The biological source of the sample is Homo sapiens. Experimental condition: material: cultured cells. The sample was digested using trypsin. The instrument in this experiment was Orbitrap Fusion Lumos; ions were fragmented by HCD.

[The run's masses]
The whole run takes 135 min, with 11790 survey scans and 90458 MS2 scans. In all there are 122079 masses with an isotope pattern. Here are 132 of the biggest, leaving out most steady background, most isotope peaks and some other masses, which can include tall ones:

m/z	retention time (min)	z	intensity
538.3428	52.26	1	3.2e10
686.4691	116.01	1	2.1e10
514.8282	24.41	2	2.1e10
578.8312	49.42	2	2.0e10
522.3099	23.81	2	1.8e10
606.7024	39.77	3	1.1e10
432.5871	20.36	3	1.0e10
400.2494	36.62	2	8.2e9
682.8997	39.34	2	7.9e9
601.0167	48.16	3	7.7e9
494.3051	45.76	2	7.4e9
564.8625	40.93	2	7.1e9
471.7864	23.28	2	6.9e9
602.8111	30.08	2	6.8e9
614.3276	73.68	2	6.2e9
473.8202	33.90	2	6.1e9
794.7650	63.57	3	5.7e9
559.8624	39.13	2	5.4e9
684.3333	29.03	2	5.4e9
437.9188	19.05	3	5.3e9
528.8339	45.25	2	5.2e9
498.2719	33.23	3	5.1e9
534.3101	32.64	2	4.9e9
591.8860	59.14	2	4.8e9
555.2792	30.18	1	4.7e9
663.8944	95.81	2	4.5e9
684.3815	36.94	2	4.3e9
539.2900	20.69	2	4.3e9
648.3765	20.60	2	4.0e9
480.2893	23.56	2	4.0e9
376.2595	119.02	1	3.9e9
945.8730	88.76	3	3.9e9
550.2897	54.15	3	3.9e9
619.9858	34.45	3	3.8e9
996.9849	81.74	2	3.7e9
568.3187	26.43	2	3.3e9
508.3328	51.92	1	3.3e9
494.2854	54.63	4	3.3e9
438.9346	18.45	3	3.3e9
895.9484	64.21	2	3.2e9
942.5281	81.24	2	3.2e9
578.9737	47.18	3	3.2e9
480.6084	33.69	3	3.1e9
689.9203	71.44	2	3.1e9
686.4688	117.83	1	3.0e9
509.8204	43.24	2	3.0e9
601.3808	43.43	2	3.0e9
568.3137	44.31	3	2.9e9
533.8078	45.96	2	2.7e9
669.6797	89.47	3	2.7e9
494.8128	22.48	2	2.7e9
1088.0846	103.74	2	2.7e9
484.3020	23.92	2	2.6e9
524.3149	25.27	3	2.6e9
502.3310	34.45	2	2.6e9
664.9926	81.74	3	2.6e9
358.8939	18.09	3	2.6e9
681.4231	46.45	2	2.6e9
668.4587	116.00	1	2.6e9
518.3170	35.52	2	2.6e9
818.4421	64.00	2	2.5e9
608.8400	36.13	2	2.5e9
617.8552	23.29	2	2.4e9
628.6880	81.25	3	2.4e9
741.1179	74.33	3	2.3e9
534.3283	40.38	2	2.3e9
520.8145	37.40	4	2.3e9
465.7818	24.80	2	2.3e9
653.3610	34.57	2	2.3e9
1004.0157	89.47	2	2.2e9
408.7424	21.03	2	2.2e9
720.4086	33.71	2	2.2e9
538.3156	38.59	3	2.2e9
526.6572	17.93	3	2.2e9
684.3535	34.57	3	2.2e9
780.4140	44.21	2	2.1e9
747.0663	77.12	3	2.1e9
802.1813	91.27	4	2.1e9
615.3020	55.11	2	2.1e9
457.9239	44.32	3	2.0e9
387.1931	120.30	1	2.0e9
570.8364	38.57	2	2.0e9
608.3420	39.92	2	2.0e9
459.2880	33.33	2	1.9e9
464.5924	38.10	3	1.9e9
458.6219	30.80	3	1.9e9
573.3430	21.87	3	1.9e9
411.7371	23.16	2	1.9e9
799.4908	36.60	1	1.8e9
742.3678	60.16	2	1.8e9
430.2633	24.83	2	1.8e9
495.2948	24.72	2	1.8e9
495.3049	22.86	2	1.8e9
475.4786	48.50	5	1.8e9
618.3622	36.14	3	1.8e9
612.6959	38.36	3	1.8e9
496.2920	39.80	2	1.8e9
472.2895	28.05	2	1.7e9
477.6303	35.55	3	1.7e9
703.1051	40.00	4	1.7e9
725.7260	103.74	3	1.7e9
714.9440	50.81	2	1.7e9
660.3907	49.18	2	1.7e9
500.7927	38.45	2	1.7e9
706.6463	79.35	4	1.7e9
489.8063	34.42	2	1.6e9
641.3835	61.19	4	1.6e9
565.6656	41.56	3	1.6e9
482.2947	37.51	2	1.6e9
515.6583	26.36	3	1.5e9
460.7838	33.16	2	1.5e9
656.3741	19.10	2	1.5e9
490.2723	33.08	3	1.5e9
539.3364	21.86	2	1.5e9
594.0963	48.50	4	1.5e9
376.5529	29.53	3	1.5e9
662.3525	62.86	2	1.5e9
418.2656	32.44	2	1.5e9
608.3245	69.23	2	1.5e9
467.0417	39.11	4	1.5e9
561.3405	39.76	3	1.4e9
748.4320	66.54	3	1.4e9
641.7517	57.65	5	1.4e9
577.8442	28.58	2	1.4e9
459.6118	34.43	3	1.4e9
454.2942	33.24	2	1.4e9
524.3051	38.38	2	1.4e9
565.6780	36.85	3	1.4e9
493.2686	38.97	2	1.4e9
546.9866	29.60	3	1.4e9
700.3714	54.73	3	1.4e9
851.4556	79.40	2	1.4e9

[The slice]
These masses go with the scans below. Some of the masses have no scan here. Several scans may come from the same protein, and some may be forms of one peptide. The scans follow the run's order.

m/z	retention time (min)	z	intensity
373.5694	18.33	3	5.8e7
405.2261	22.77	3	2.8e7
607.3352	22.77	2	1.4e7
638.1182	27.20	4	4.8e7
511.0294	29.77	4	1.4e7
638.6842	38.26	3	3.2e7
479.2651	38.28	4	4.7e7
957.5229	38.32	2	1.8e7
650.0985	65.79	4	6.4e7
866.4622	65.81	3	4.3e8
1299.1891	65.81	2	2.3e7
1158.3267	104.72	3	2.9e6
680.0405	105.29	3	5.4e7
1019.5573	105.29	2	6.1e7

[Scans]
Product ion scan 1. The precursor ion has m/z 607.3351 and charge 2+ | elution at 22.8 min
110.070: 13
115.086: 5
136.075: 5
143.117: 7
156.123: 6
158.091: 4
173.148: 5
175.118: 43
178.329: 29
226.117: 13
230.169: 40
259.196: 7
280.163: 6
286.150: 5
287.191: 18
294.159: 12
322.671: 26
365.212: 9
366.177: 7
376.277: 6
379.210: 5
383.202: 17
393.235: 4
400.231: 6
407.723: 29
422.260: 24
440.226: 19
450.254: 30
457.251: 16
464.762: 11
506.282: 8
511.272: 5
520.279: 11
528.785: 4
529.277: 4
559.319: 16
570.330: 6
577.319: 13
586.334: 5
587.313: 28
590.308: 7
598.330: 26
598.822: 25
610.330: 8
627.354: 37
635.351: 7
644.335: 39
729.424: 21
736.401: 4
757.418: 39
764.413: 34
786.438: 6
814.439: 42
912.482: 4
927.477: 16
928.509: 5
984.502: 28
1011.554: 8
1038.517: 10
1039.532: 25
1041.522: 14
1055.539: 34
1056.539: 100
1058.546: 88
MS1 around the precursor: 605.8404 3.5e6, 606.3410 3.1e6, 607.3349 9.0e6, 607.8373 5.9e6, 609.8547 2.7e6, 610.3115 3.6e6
Peptide candidates:
#1 (+229.16)-GYHGLGPQR [99%]
Source protein: E2F-associated phosphoprotein (EAPP, Q56P03)
Matched peaks: 110.070 = H immonium, 136.075 = Y immonium, 158.091 = y1-NH3, 175.118 = y1, 226.117 = internal PQ, 230.169 = whole tag, 259.196 = a1, 286.150 = y2-NH3, 287.191 = b1, 322.671 = b4 2+, 379.210 = b5 2+, 383.202 = y3-NH3, 400.231 = y3, 407.723 = b6 2+, 422.260 = a2, 440.226 = y4-NH3, 450.254 = b2, 457.251 = y4, 511.272 = b8-H2O 2+, 520.279 = b8 2+, 559.319 = a3, 570.330 = y5, 587.313 = b3, 598.330 = p-H2O 2+, 598.822 = p-NH3 2+, 610.330 = y6-NH3, 627.354 = y6, 644.335 = b4, 729.424 = a5, 757.418 = b5, 764.413 = y7, 814.439 = b6, 927.477 = y8

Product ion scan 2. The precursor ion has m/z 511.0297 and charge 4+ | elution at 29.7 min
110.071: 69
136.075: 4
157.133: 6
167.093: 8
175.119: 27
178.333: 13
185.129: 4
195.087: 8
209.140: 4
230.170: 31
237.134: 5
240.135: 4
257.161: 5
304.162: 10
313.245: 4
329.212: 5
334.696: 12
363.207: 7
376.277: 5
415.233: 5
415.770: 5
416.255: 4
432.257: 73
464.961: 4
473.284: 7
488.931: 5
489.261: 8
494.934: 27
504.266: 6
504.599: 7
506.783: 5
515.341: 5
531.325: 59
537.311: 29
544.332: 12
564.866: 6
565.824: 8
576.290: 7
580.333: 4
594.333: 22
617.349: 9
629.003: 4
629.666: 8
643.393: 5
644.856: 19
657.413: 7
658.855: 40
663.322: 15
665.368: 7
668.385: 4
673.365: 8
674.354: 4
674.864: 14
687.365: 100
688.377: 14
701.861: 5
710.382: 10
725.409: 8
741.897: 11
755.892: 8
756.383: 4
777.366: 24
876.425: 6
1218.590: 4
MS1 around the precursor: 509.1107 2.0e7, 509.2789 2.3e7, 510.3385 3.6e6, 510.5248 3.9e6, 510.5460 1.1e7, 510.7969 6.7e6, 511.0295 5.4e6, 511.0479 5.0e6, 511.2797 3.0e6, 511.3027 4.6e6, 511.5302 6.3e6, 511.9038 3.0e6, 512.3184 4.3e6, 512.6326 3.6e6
Peptide candidates:
#1 (+229.16)-WGK(+229.16)QDGGEGHVGTVR [99%]
Source protein: E3 ubiquitin-protein ligase MIB1 (MIB1, Q86YT6)
Matched peaks: 110.071 = H immonium, 167.093 = internal GH-CO, 175.119 = y1, 195.087 = internal GH, 209.140 = internal HV-CO, 230.170 = whole tag, 237.134 = internal HV, 257.161 = y2-NH3, 334.696 = y6 2+, 363.207 = y7 2+, 415.233 = y4-NH3, 415.770 = b3 2+, 416.255 = b1, 432.257 = y4, 504.266 = b10 3+, 504.599 = b10 3+ iso1, 531.325 = y5, 537.311 = b5 2+, 565.824 = b6 2+, 594.333 = b7 2+, 658.855 = b8 2+, 668.385 = y6, 687.365 = b9 2+, 725.409 = y7, 755.892 = b10 2+

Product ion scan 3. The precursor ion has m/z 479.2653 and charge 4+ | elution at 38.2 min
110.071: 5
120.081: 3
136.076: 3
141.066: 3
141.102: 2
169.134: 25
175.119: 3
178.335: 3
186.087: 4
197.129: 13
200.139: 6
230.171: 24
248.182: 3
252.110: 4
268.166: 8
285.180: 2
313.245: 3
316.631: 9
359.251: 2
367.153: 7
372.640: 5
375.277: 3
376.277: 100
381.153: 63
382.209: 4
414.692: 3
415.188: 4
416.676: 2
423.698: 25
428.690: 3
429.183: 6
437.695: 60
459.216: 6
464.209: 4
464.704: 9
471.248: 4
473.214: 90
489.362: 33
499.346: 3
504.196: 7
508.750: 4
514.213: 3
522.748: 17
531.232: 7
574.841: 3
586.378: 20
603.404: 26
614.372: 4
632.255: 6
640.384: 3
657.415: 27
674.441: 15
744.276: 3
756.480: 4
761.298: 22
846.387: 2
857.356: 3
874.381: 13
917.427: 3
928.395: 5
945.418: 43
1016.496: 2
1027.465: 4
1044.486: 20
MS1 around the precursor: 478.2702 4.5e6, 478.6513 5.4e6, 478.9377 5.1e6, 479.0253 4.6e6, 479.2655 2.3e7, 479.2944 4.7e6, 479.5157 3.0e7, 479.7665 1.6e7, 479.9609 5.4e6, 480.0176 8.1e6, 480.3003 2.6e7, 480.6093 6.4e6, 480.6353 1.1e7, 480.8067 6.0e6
Peptide candidates:
#1 NHDHQEIAVPVANLK(+229.16) [99%]
Source protein: Nucleoplasmin-3 (NPM3, O75607)
Matched peaks: 110.071 = H immonium, 169.134 = internal VP-CO, 186.087 = internal AN, 197.129 = internal VP, 230.171 = whole tag, 252.110 = b2, 268.166 = internal AVP, 316.631 = b5 2+, 359.251 = y1-NH3, 372.640 = b6-NH3 2+, 376.277 = y1, 381.153 = b6 2+, 382.209 = internal PVAN, 428.690 = b7-H2O 2+, 429.183 = b7-NH3 2+, 437.695 = b7 2+, 464.209 = b8-H2O 2+, 464.704 = b8-NH3 2+, 473.214 = b8 2+, 489.362 = y2, 504.196 = b4, 522.748 = b9 2+, 586.378 = y3-NH3, 603.404 = y3, 632.255 = b5, 657.415 = y4-NH3, 674.441 = y4, 744.276 = b6-NH3, 756.480 = y5-NH3, 761.298 = b6, 846.387 = a7, 857.356 = b7-NH3, 874.381 = b7, 917.427 = a8, 928.395 = b8-NH3, 945.418 = b8, 1016.496 = a9, 1027.465 = b9-NH3, 1044.486 = b9

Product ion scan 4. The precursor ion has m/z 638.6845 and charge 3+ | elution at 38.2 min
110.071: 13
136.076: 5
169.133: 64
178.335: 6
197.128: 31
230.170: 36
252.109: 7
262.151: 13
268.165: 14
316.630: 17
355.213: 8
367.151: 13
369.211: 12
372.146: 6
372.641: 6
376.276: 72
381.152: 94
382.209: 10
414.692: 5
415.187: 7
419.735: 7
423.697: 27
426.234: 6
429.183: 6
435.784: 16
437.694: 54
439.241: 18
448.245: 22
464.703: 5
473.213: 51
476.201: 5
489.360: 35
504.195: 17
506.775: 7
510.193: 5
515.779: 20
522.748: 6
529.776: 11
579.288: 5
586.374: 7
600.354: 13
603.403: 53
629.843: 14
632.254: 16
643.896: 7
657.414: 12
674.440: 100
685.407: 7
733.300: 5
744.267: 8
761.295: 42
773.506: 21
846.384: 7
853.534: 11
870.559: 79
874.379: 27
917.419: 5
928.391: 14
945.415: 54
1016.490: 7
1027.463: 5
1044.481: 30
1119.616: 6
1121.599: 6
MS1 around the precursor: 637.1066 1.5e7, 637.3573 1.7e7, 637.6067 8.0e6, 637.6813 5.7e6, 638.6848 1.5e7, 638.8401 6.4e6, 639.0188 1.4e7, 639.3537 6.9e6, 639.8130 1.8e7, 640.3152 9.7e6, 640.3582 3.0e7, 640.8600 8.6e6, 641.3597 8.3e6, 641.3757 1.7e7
The same neutral mass as scan 3, in a different charge state and at about the same time. The peaks in common include that scan's b8, b8 2+, b9, b9 2+, y1, y2, y3 and y4.
Peptide candidates:
#1 NHDHQEIAVPVANLK(+229.16) [99%]
Source protein: Nucleoplasmin-3 (NPM3, O75607)
Matched peaks: 110.071 = H immonium, 169.133 = internal VP-CO, 197.128 = internal VP, 230.170 = whole tag, 252.109 = b2, 268.165 = internal AVP, 316.630 = b5 2+, 372.146 = b6-H2O 2+, 372.641 = b6-NH3 2+, 376.276 = y1, 381.152 = b6 2+, 382.209 = internal PVAN, 429.183 = b7-NH3 2+, 435.784 = y6 2+, 437.694 = b7 2+, 464.703 = b8-NH3 2+, 473.213 = b8 2+, 476.201 = a4, 489.360 = y2, 504.195 = b4, 510.193 = internal DHQE, 522.748 = b9 2+, 586.374 = y3-NH3, 603.403 = y3, 632.254 = b5, 657.414 = y4-NH3, 674.440 = y4, 733.300 = a6, 744.267 = b6-NH3, 761.295 = b6, 773.506 = y5, 846.384 = a7, 853.534 = y6-NH3, 870.559 = y6, 874.379 = b7, 917.419 = a8, 928.391 = b8-NH3, 945.415 = b8, 1016.490 = a9, 1027.463 = b9-NH3, 1044.481 = b9

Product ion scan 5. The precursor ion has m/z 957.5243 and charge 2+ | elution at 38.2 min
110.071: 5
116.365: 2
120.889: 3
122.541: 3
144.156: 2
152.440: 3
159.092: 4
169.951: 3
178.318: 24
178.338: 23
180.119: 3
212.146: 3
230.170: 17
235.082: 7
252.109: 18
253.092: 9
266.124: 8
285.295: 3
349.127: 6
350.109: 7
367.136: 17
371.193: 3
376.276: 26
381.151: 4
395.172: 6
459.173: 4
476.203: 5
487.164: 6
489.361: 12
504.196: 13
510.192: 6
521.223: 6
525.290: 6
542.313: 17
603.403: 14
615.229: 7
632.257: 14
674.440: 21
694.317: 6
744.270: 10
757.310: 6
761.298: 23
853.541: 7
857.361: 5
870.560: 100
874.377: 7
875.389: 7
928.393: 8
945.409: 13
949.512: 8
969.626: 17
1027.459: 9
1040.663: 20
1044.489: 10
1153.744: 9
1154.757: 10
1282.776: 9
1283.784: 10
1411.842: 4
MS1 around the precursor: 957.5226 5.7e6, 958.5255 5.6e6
The same neutral mass as scan 3, at another charge and at about the same time. The peaks in common include that scan's b6, b7, b8, b9, y1, y2, y3 and y4.
Peptide candidates:
#1 NHDHQEIAVPVANLK(+229.16) [99%]
Source protein: Nucleoplasmin-3 (NPM3, O75607)
Matched peaks: 110.071 = H immonium, 230.170 = whole tag, 235.082 = b2-NH3, 252.109 = b2, 253.092 = internal HD, 266.124 = internal HQ, 349.127 = b3-H2O, 350.109 = b3-NH3, 367.136 = b3, 371.193 = internal QEI, 376.276 = y1, 381.151 = internal DHQ, 476.203 = a4, 487.164 = b4-NH3, 489.361 = y2, 504.196 = b4, 510.192 = internal DHQE, 603.403 = y3, 615.229 = b5-NH3, 632.257 = b5, 674.440 = y4, 744.270 = b6-NH3, 761.298 = b6, 853.541 = y6-NH3, 857.361 = b7-NH3, 870.560 = y6, 874.377 = b7, 928.393 = b8-NH3, 945.409 = b8, 969.626 = y7, 1027.459 = b9-NH3, 1040.663 = y8, 1044.489 = b9, 1153.744 = y9, 1154.757 = y9 iso1, 1282.776 = y10, 1283.784 = y10 iso1

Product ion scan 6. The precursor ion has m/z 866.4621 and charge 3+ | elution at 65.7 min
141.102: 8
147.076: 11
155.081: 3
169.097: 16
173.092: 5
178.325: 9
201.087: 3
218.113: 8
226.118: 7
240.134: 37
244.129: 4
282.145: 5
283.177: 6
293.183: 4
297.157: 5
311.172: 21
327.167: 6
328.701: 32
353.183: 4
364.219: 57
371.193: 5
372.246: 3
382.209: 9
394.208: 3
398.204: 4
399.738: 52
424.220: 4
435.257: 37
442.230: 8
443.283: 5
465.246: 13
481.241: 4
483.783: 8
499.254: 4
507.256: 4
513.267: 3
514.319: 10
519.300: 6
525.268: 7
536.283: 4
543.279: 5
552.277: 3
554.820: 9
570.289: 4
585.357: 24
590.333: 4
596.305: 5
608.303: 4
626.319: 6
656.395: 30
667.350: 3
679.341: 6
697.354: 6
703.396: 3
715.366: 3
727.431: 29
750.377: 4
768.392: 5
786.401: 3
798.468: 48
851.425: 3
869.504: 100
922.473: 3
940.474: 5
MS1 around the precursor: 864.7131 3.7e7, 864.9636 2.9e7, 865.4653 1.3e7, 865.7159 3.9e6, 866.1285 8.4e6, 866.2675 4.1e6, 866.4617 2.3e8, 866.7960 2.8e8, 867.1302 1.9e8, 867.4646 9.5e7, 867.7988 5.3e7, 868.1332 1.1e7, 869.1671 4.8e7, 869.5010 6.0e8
Peptide candidates:
#1 (+229.16)-AAAAAAAAAPAAAATAPTTAATTAATAAQ [90%]
Source protein: Signal recognition particle 14 kDa protein (SRP14, P37108)
Matched peaks: 147.076 = y1, 201.087 = y2-NH3, 218.113 = y2, 226.118 = internal AAT-H2O, 240.134 = internal AAP, 244.129 = internal AAT, 311.172 = internal AAAP, 371.193 = internal TAPT, 372.246 = b2, 382.209 = internal PAAAA, 442.230 = internal PTTAA, 443.283 = b3, 514.319 = b4, 543.279 = internal PTTAAT, 585.357 = b5, 656.395 = b6, 727.431 = b7, 798.468 = b8, 869.504 = b9

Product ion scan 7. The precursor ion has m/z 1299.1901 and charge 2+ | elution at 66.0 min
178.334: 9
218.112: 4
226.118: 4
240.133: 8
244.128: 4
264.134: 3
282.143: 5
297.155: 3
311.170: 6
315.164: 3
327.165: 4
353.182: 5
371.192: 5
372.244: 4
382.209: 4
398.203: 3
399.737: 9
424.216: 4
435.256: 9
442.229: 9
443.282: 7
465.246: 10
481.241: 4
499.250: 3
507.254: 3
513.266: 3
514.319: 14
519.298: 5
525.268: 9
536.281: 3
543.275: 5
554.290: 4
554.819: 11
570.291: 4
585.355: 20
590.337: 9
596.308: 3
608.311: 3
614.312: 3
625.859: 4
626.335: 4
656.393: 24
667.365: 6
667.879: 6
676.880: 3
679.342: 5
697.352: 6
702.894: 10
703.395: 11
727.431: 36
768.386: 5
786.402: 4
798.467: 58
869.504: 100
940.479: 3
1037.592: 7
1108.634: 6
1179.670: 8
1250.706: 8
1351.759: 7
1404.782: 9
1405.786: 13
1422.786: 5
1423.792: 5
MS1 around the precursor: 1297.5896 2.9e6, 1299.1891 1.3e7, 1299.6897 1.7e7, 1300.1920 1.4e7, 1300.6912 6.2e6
The same neutral mass as scan 6, in a different charge state and at about the same time. Shared peaks include scan 6's b3, b4, b5, b6, b7, b8, b9 and y2.
Peptide candidates:
#1 (+229.16)-AAAAAAAAAPAAAATAPTTAATTAATAAQ [99%]
Source protein: Signal recognition particle 14 kDa protein (SRP14, P37108)
Matched peaks: 218.112 = y2, 226.118 = internal AAT-H2O, 240.133 = internal AAP, 244.128 = internal AAT, 311.170 = internal AAAP, 315.164 = internal AAAT, 371.192 = internal TAPT, 372.244 = b2, 382.209 = internal PAAAA, 442.229 = internal PTTAA, 443.282 = b3, 514.319 = b4, 543.275 = internal PTTAAT, 585.355 = b5, 656.393 = b6, 727.431 = b7, 798.467 = b8, 869.504 = b9, 1037.592 = b11, 1108.634 = b12, 1179.670 = b13, 1250.706 = b14, 1351.759 = b15, 1404.782 = b16-H2O, 1405.786 = b16-H2O iso1, 1422.786 = b16, 1423.792 = b16 iso1

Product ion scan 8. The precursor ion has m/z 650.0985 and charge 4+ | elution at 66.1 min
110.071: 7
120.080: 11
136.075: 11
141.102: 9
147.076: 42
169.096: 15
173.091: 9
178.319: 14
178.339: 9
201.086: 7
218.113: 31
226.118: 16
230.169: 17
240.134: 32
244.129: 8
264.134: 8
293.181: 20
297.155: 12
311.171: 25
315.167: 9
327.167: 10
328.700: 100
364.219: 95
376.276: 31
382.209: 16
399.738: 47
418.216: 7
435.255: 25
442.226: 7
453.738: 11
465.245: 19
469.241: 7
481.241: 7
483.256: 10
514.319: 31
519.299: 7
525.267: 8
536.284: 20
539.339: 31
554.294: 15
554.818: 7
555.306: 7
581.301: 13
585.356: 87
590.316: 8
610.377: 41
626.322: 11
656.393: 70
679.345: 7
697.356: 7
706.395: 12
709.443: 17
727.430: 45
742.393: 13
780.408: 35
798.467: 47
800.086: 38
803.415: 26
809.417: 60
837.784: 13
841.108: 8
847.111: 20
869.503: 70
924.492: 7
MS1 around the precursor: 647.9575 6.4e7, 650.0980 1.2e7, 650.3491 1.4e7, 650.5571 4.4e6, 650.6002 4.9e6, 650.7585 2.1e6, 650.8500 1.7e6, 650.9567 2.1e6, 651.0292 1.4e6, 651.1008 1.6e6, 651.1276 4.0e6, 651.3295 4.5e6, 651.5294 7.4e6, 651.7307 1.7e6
Same neutral mass as scan 6, in a different charge state and at about the same time. The peaks in common include that scan's b4, b5, b6, b7, b8, b9, y1 and y2.
Peptide candidates:
#1 (+229.16)-AAAAAAAAAPAAAATAPTTAATTAATAAQ [90%]
Source protein: Signal recognition particle 14 kDa protein (SRP14, P37108)
Matched peaks: 147.076 = y1, 201.086 = y2-NH3, 218.113 = y2, 226.118 = internal AAT-H2O, 230.169 = whole tag, 240.134 = internal AAP, 244.129 = internal AAT, 311.171 = internal AAAP, 315.167 = internal AAAT, 382.209 = internal PAAAA, 442.226 = internal PTTAA, 483.256 = internal PAAAAT, 514.319 = b4, 585.356 = b5, 656.393 = b6, 727.430 = b7, 798.467 = b8, 869.503 = b9

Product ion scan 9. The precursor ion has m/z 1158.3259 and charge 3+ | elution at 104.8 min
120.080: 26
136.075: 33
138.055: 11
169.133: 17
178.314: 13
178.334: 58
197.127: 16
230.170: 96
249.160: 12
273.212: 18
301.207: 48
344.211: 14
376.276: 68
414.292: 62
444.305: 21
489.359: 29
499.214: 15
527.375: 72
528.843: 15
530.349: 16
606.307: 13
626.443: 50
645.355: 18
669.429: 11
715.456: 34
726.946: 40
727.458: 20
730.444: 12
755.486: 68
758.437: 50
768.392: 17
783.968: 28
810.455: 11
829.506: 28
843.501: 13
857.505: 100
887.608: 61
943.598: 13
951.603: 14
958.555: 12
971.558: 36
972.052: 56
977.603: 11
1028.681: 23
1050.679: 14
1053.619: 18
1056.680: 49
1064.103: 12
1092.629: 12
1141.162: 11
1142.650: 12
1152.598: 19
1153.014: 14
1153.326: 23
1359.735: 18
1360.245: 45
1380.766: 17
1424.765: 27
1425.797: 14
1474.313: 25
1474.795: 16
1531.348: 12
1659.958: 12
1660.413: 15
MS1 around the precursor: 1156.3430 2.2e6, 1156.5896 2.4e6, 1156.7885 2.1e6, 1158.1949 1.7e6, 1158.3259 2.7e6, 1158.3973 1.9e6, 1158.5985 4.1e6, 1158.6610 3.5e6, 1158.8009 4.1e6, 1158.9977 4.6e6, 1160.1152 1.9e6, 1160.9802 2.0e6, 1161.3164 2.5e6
Peptide candidates:
#1 (+229.16)-ALLVEPVINSYLLAERDLYLENPEIK(+229.16) [90%]
Source protein: Protein-glutamine gamma-glutamyltransferase 2 (TGM2, P21980)
Matched peaks: 136.075 = Y immonium, 230.170 = whole tag, 273.212 = a1, 301.207 = b1, 376.276 = y1, 414.292 = b2, 489.359 = y2, 527.375 = b3, 626.443 = b4, 715.456 = y4, 755.486 = b5, 829.506 = y5, 951.603 = b7, 1053.619 = y7-H2O

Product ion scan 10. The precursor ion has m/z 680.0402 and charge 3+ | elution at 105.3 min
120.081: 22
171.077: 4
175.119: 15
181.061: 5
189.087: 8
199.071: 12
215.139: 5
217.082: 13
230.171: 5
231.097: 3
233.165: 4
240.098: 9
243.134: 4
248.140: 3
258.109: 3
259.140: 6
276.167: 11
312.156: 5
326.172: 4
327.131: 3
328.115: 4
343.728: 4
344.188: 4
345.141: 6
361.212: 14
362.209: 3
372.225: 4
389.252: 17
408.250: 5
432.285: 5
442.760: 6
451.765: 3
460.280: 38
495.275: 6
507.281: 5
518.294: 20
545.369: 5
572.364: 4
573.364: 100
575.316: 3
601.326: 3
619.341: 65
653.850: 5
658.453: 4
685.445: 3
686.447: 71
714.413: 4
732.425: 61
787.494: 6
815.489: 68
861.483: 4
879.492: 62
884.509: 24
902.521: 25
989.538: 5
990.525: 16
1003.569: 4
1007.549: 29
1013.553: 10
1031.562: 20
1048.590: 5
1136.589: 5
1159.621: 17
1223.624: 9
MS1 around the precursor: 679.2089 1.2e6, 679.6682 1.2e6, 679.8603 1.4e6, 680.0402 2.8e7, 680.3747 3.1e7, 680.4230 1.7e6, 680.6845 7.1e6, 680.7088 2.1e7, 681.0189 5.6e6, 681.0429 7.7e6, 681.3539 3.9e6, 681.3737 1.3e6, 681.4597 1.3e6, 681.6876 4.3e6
Peptide candidates:
#1 (+229.16)-MVLLESEQFLTELTR [99%]
Source protein: Signal recognition particle 14 kDa protein (SRP14, P37108)
Matched peaks: 120.081 = F immonium, 175.119 = y1, 189.087 = internal ES-CO, 199.071 = internal ES-H2O, 215.139 = internal LT, 217.082 = internal ES, 230.171 = whole tag, 231.097 = internal TE, 240.098 = internal EQ-H2O, 243.134 = internal LE, 258.109 = internal EQ, 259.140 = y2-NH3, 276.167 = y2, 327.131 = internal SEQ-H2O, 345.141 = internal SEQ, 361.212 = b1, 362.209 = internal FLT, 372.225 = y3-NH3, 389.252 = y3, 432.285 = a2, 460.280 = b2, 495.275 = y8-H2O 2+, 518.294 = y4, 545.369 = a3, 573.364 = b3, 601.326 = y5-H2O, 619.341 = y5, 658.453 = a4, 686.447 = b4, 714.413 = y6-H2O, 732.425 = y6, 787.494 = a5, 815.489 = b5, 861.483 = y7-H2O, 879.492 = y7, 884.509 = b6-H2O, 902.521 = b6, 989.538 = y8-H2O, 990.525 = y8-NH3, 1003.569 = a7, 1007.549 = y8, 1013.553 = b7-H2O, 1031.562 = b7, 1136.589 = y9, 1159.621 = b8, 1223.624 = y10

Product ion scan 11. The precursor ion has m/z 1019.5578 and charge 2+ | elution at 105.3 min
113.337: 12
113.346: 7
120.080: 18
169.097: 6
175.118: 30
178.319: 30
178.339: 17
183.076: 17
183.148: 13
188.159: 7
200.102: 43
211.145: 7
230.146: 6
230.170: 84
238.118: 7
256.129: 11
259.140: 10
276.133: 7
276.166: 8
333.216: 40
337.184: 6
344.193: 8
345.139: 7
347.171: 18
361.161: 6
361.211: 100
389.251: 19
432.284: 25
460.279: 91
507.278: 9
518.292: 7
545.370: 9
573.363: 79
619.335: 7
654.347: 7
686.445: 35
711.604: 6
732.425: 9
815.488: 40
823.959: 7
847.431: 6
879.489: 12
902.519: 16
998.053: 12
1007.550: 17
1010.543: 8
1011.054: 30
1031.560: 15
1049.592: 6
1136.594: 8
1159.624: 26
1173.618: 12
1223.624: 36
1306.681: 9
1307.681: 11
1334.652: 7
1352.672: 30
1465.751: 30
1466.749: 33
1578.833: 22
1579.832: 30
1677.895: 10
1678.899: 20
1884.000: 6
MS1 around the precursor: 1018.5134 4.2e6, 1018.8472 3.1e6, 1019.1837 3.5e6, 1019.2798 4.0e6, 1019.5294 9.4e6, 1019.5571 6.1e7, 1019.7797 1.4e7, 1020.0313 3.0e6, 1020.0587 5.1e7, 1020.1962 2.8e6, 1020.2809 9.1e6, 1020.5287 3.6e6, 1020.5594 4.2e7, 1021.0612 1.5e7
Same neutral mass as scan 10, at another charge and at about the same time. Recurring here: scan 10's y3, y4, y5, y6, y7, y8, y9 and y10.
Peptide candidates:
#1 (+229.16)-MVLLESEQFLTELTR [99%]
Source protein: Signal recognition particle 14 kDa protein (SRP14, P37108)
Matched peaks: 120.080 = F immonium, 175.118 = y1, 230.170 = whole tag, 259.140 = y2-NH3, 276.133 = internal QF, 276.166 = y2, 333.216 = a1, 345.139 = internal SEQ, 361.211 = b1, 389.251 = y3, 432.284 = a2, 460.279 = b2, 518.292 = y4, 545.370 = a3, 573.363 = b3, 619.335 = y5, 686.445 = b4, 732.425 = y6, 815.488 = b5, 879.489 = y7, 902.519 = b6, 1007.550 = y8, 1010.543 = p-H2O 2+, 1011.054 = p-NH3 2+, 1031.560 = b7, 1136.594 = y9, 1159.624 = b8, 1223.624 = y10, 1306.681 = b9, 1307.681 = b9 iso1, 1334.652 = y11-H2O, 1352.672 = y11, 1465.751 = y12, 1466.749 = y12 iso1, 1578.833 = y13, 1579.832 = y13 iso1, 1677.895 = y14

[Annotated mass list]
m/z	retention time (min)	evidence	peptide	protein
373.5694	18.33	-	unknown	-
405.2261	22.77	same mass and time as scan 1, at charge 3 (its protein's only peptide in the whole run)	(+229.16)-GYHGLGPQR	EAPP (rests on one peptide)
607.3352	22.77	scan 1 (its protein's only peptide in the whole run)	(+229.16)-GYHGLGPQR	EAPP (rests on one peptide)
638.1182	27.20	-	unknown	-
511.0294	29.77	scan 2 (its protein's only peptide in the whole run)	(+229.16)-WGK(+229.16)QDGGEGHVGTVR	MIB1 (rests on one peptide)
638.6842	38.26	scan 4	NHDHQEIAVPVANLK(+229.16)	NPM3
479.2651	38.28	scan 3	NHDHQEIAVPVANLK(+229.16)	NPM3
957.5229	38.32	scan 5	NHDHQEIAVPVANLK(+229.16)	NPM3
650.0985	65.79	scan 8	(+229.16)-AAAAAAAAAPAAAATAPTTAATTAATAAQ	SRP14
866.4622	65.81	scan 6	(+229.16)-AAAAAAAAAPAAAATAPTTAATTAATAAQ	SRP14
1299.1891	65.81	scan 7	(+229.16)-AAAAAAAAAPAAAATAPTTAATTAATAAQ	SRP14
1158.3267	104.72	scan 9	(+229.16)-ALLVEPVINSYLLAERDLYLENPEIK(+229.16)	TGM2
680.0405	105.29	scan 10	(+229.16)-MVLLESEQFLTELTR	SRP14
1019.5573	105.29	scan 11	(+229.16)-MVLLESEQFLTELTR	SRP14

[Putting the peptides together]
- Scans 6, 7, 8, 10 and 11: 2 peptides of Signal recognition particle 14 kDa protein (SRP14, P37108). These scans cover residues 1-15 and 108-136 of its 136 residues.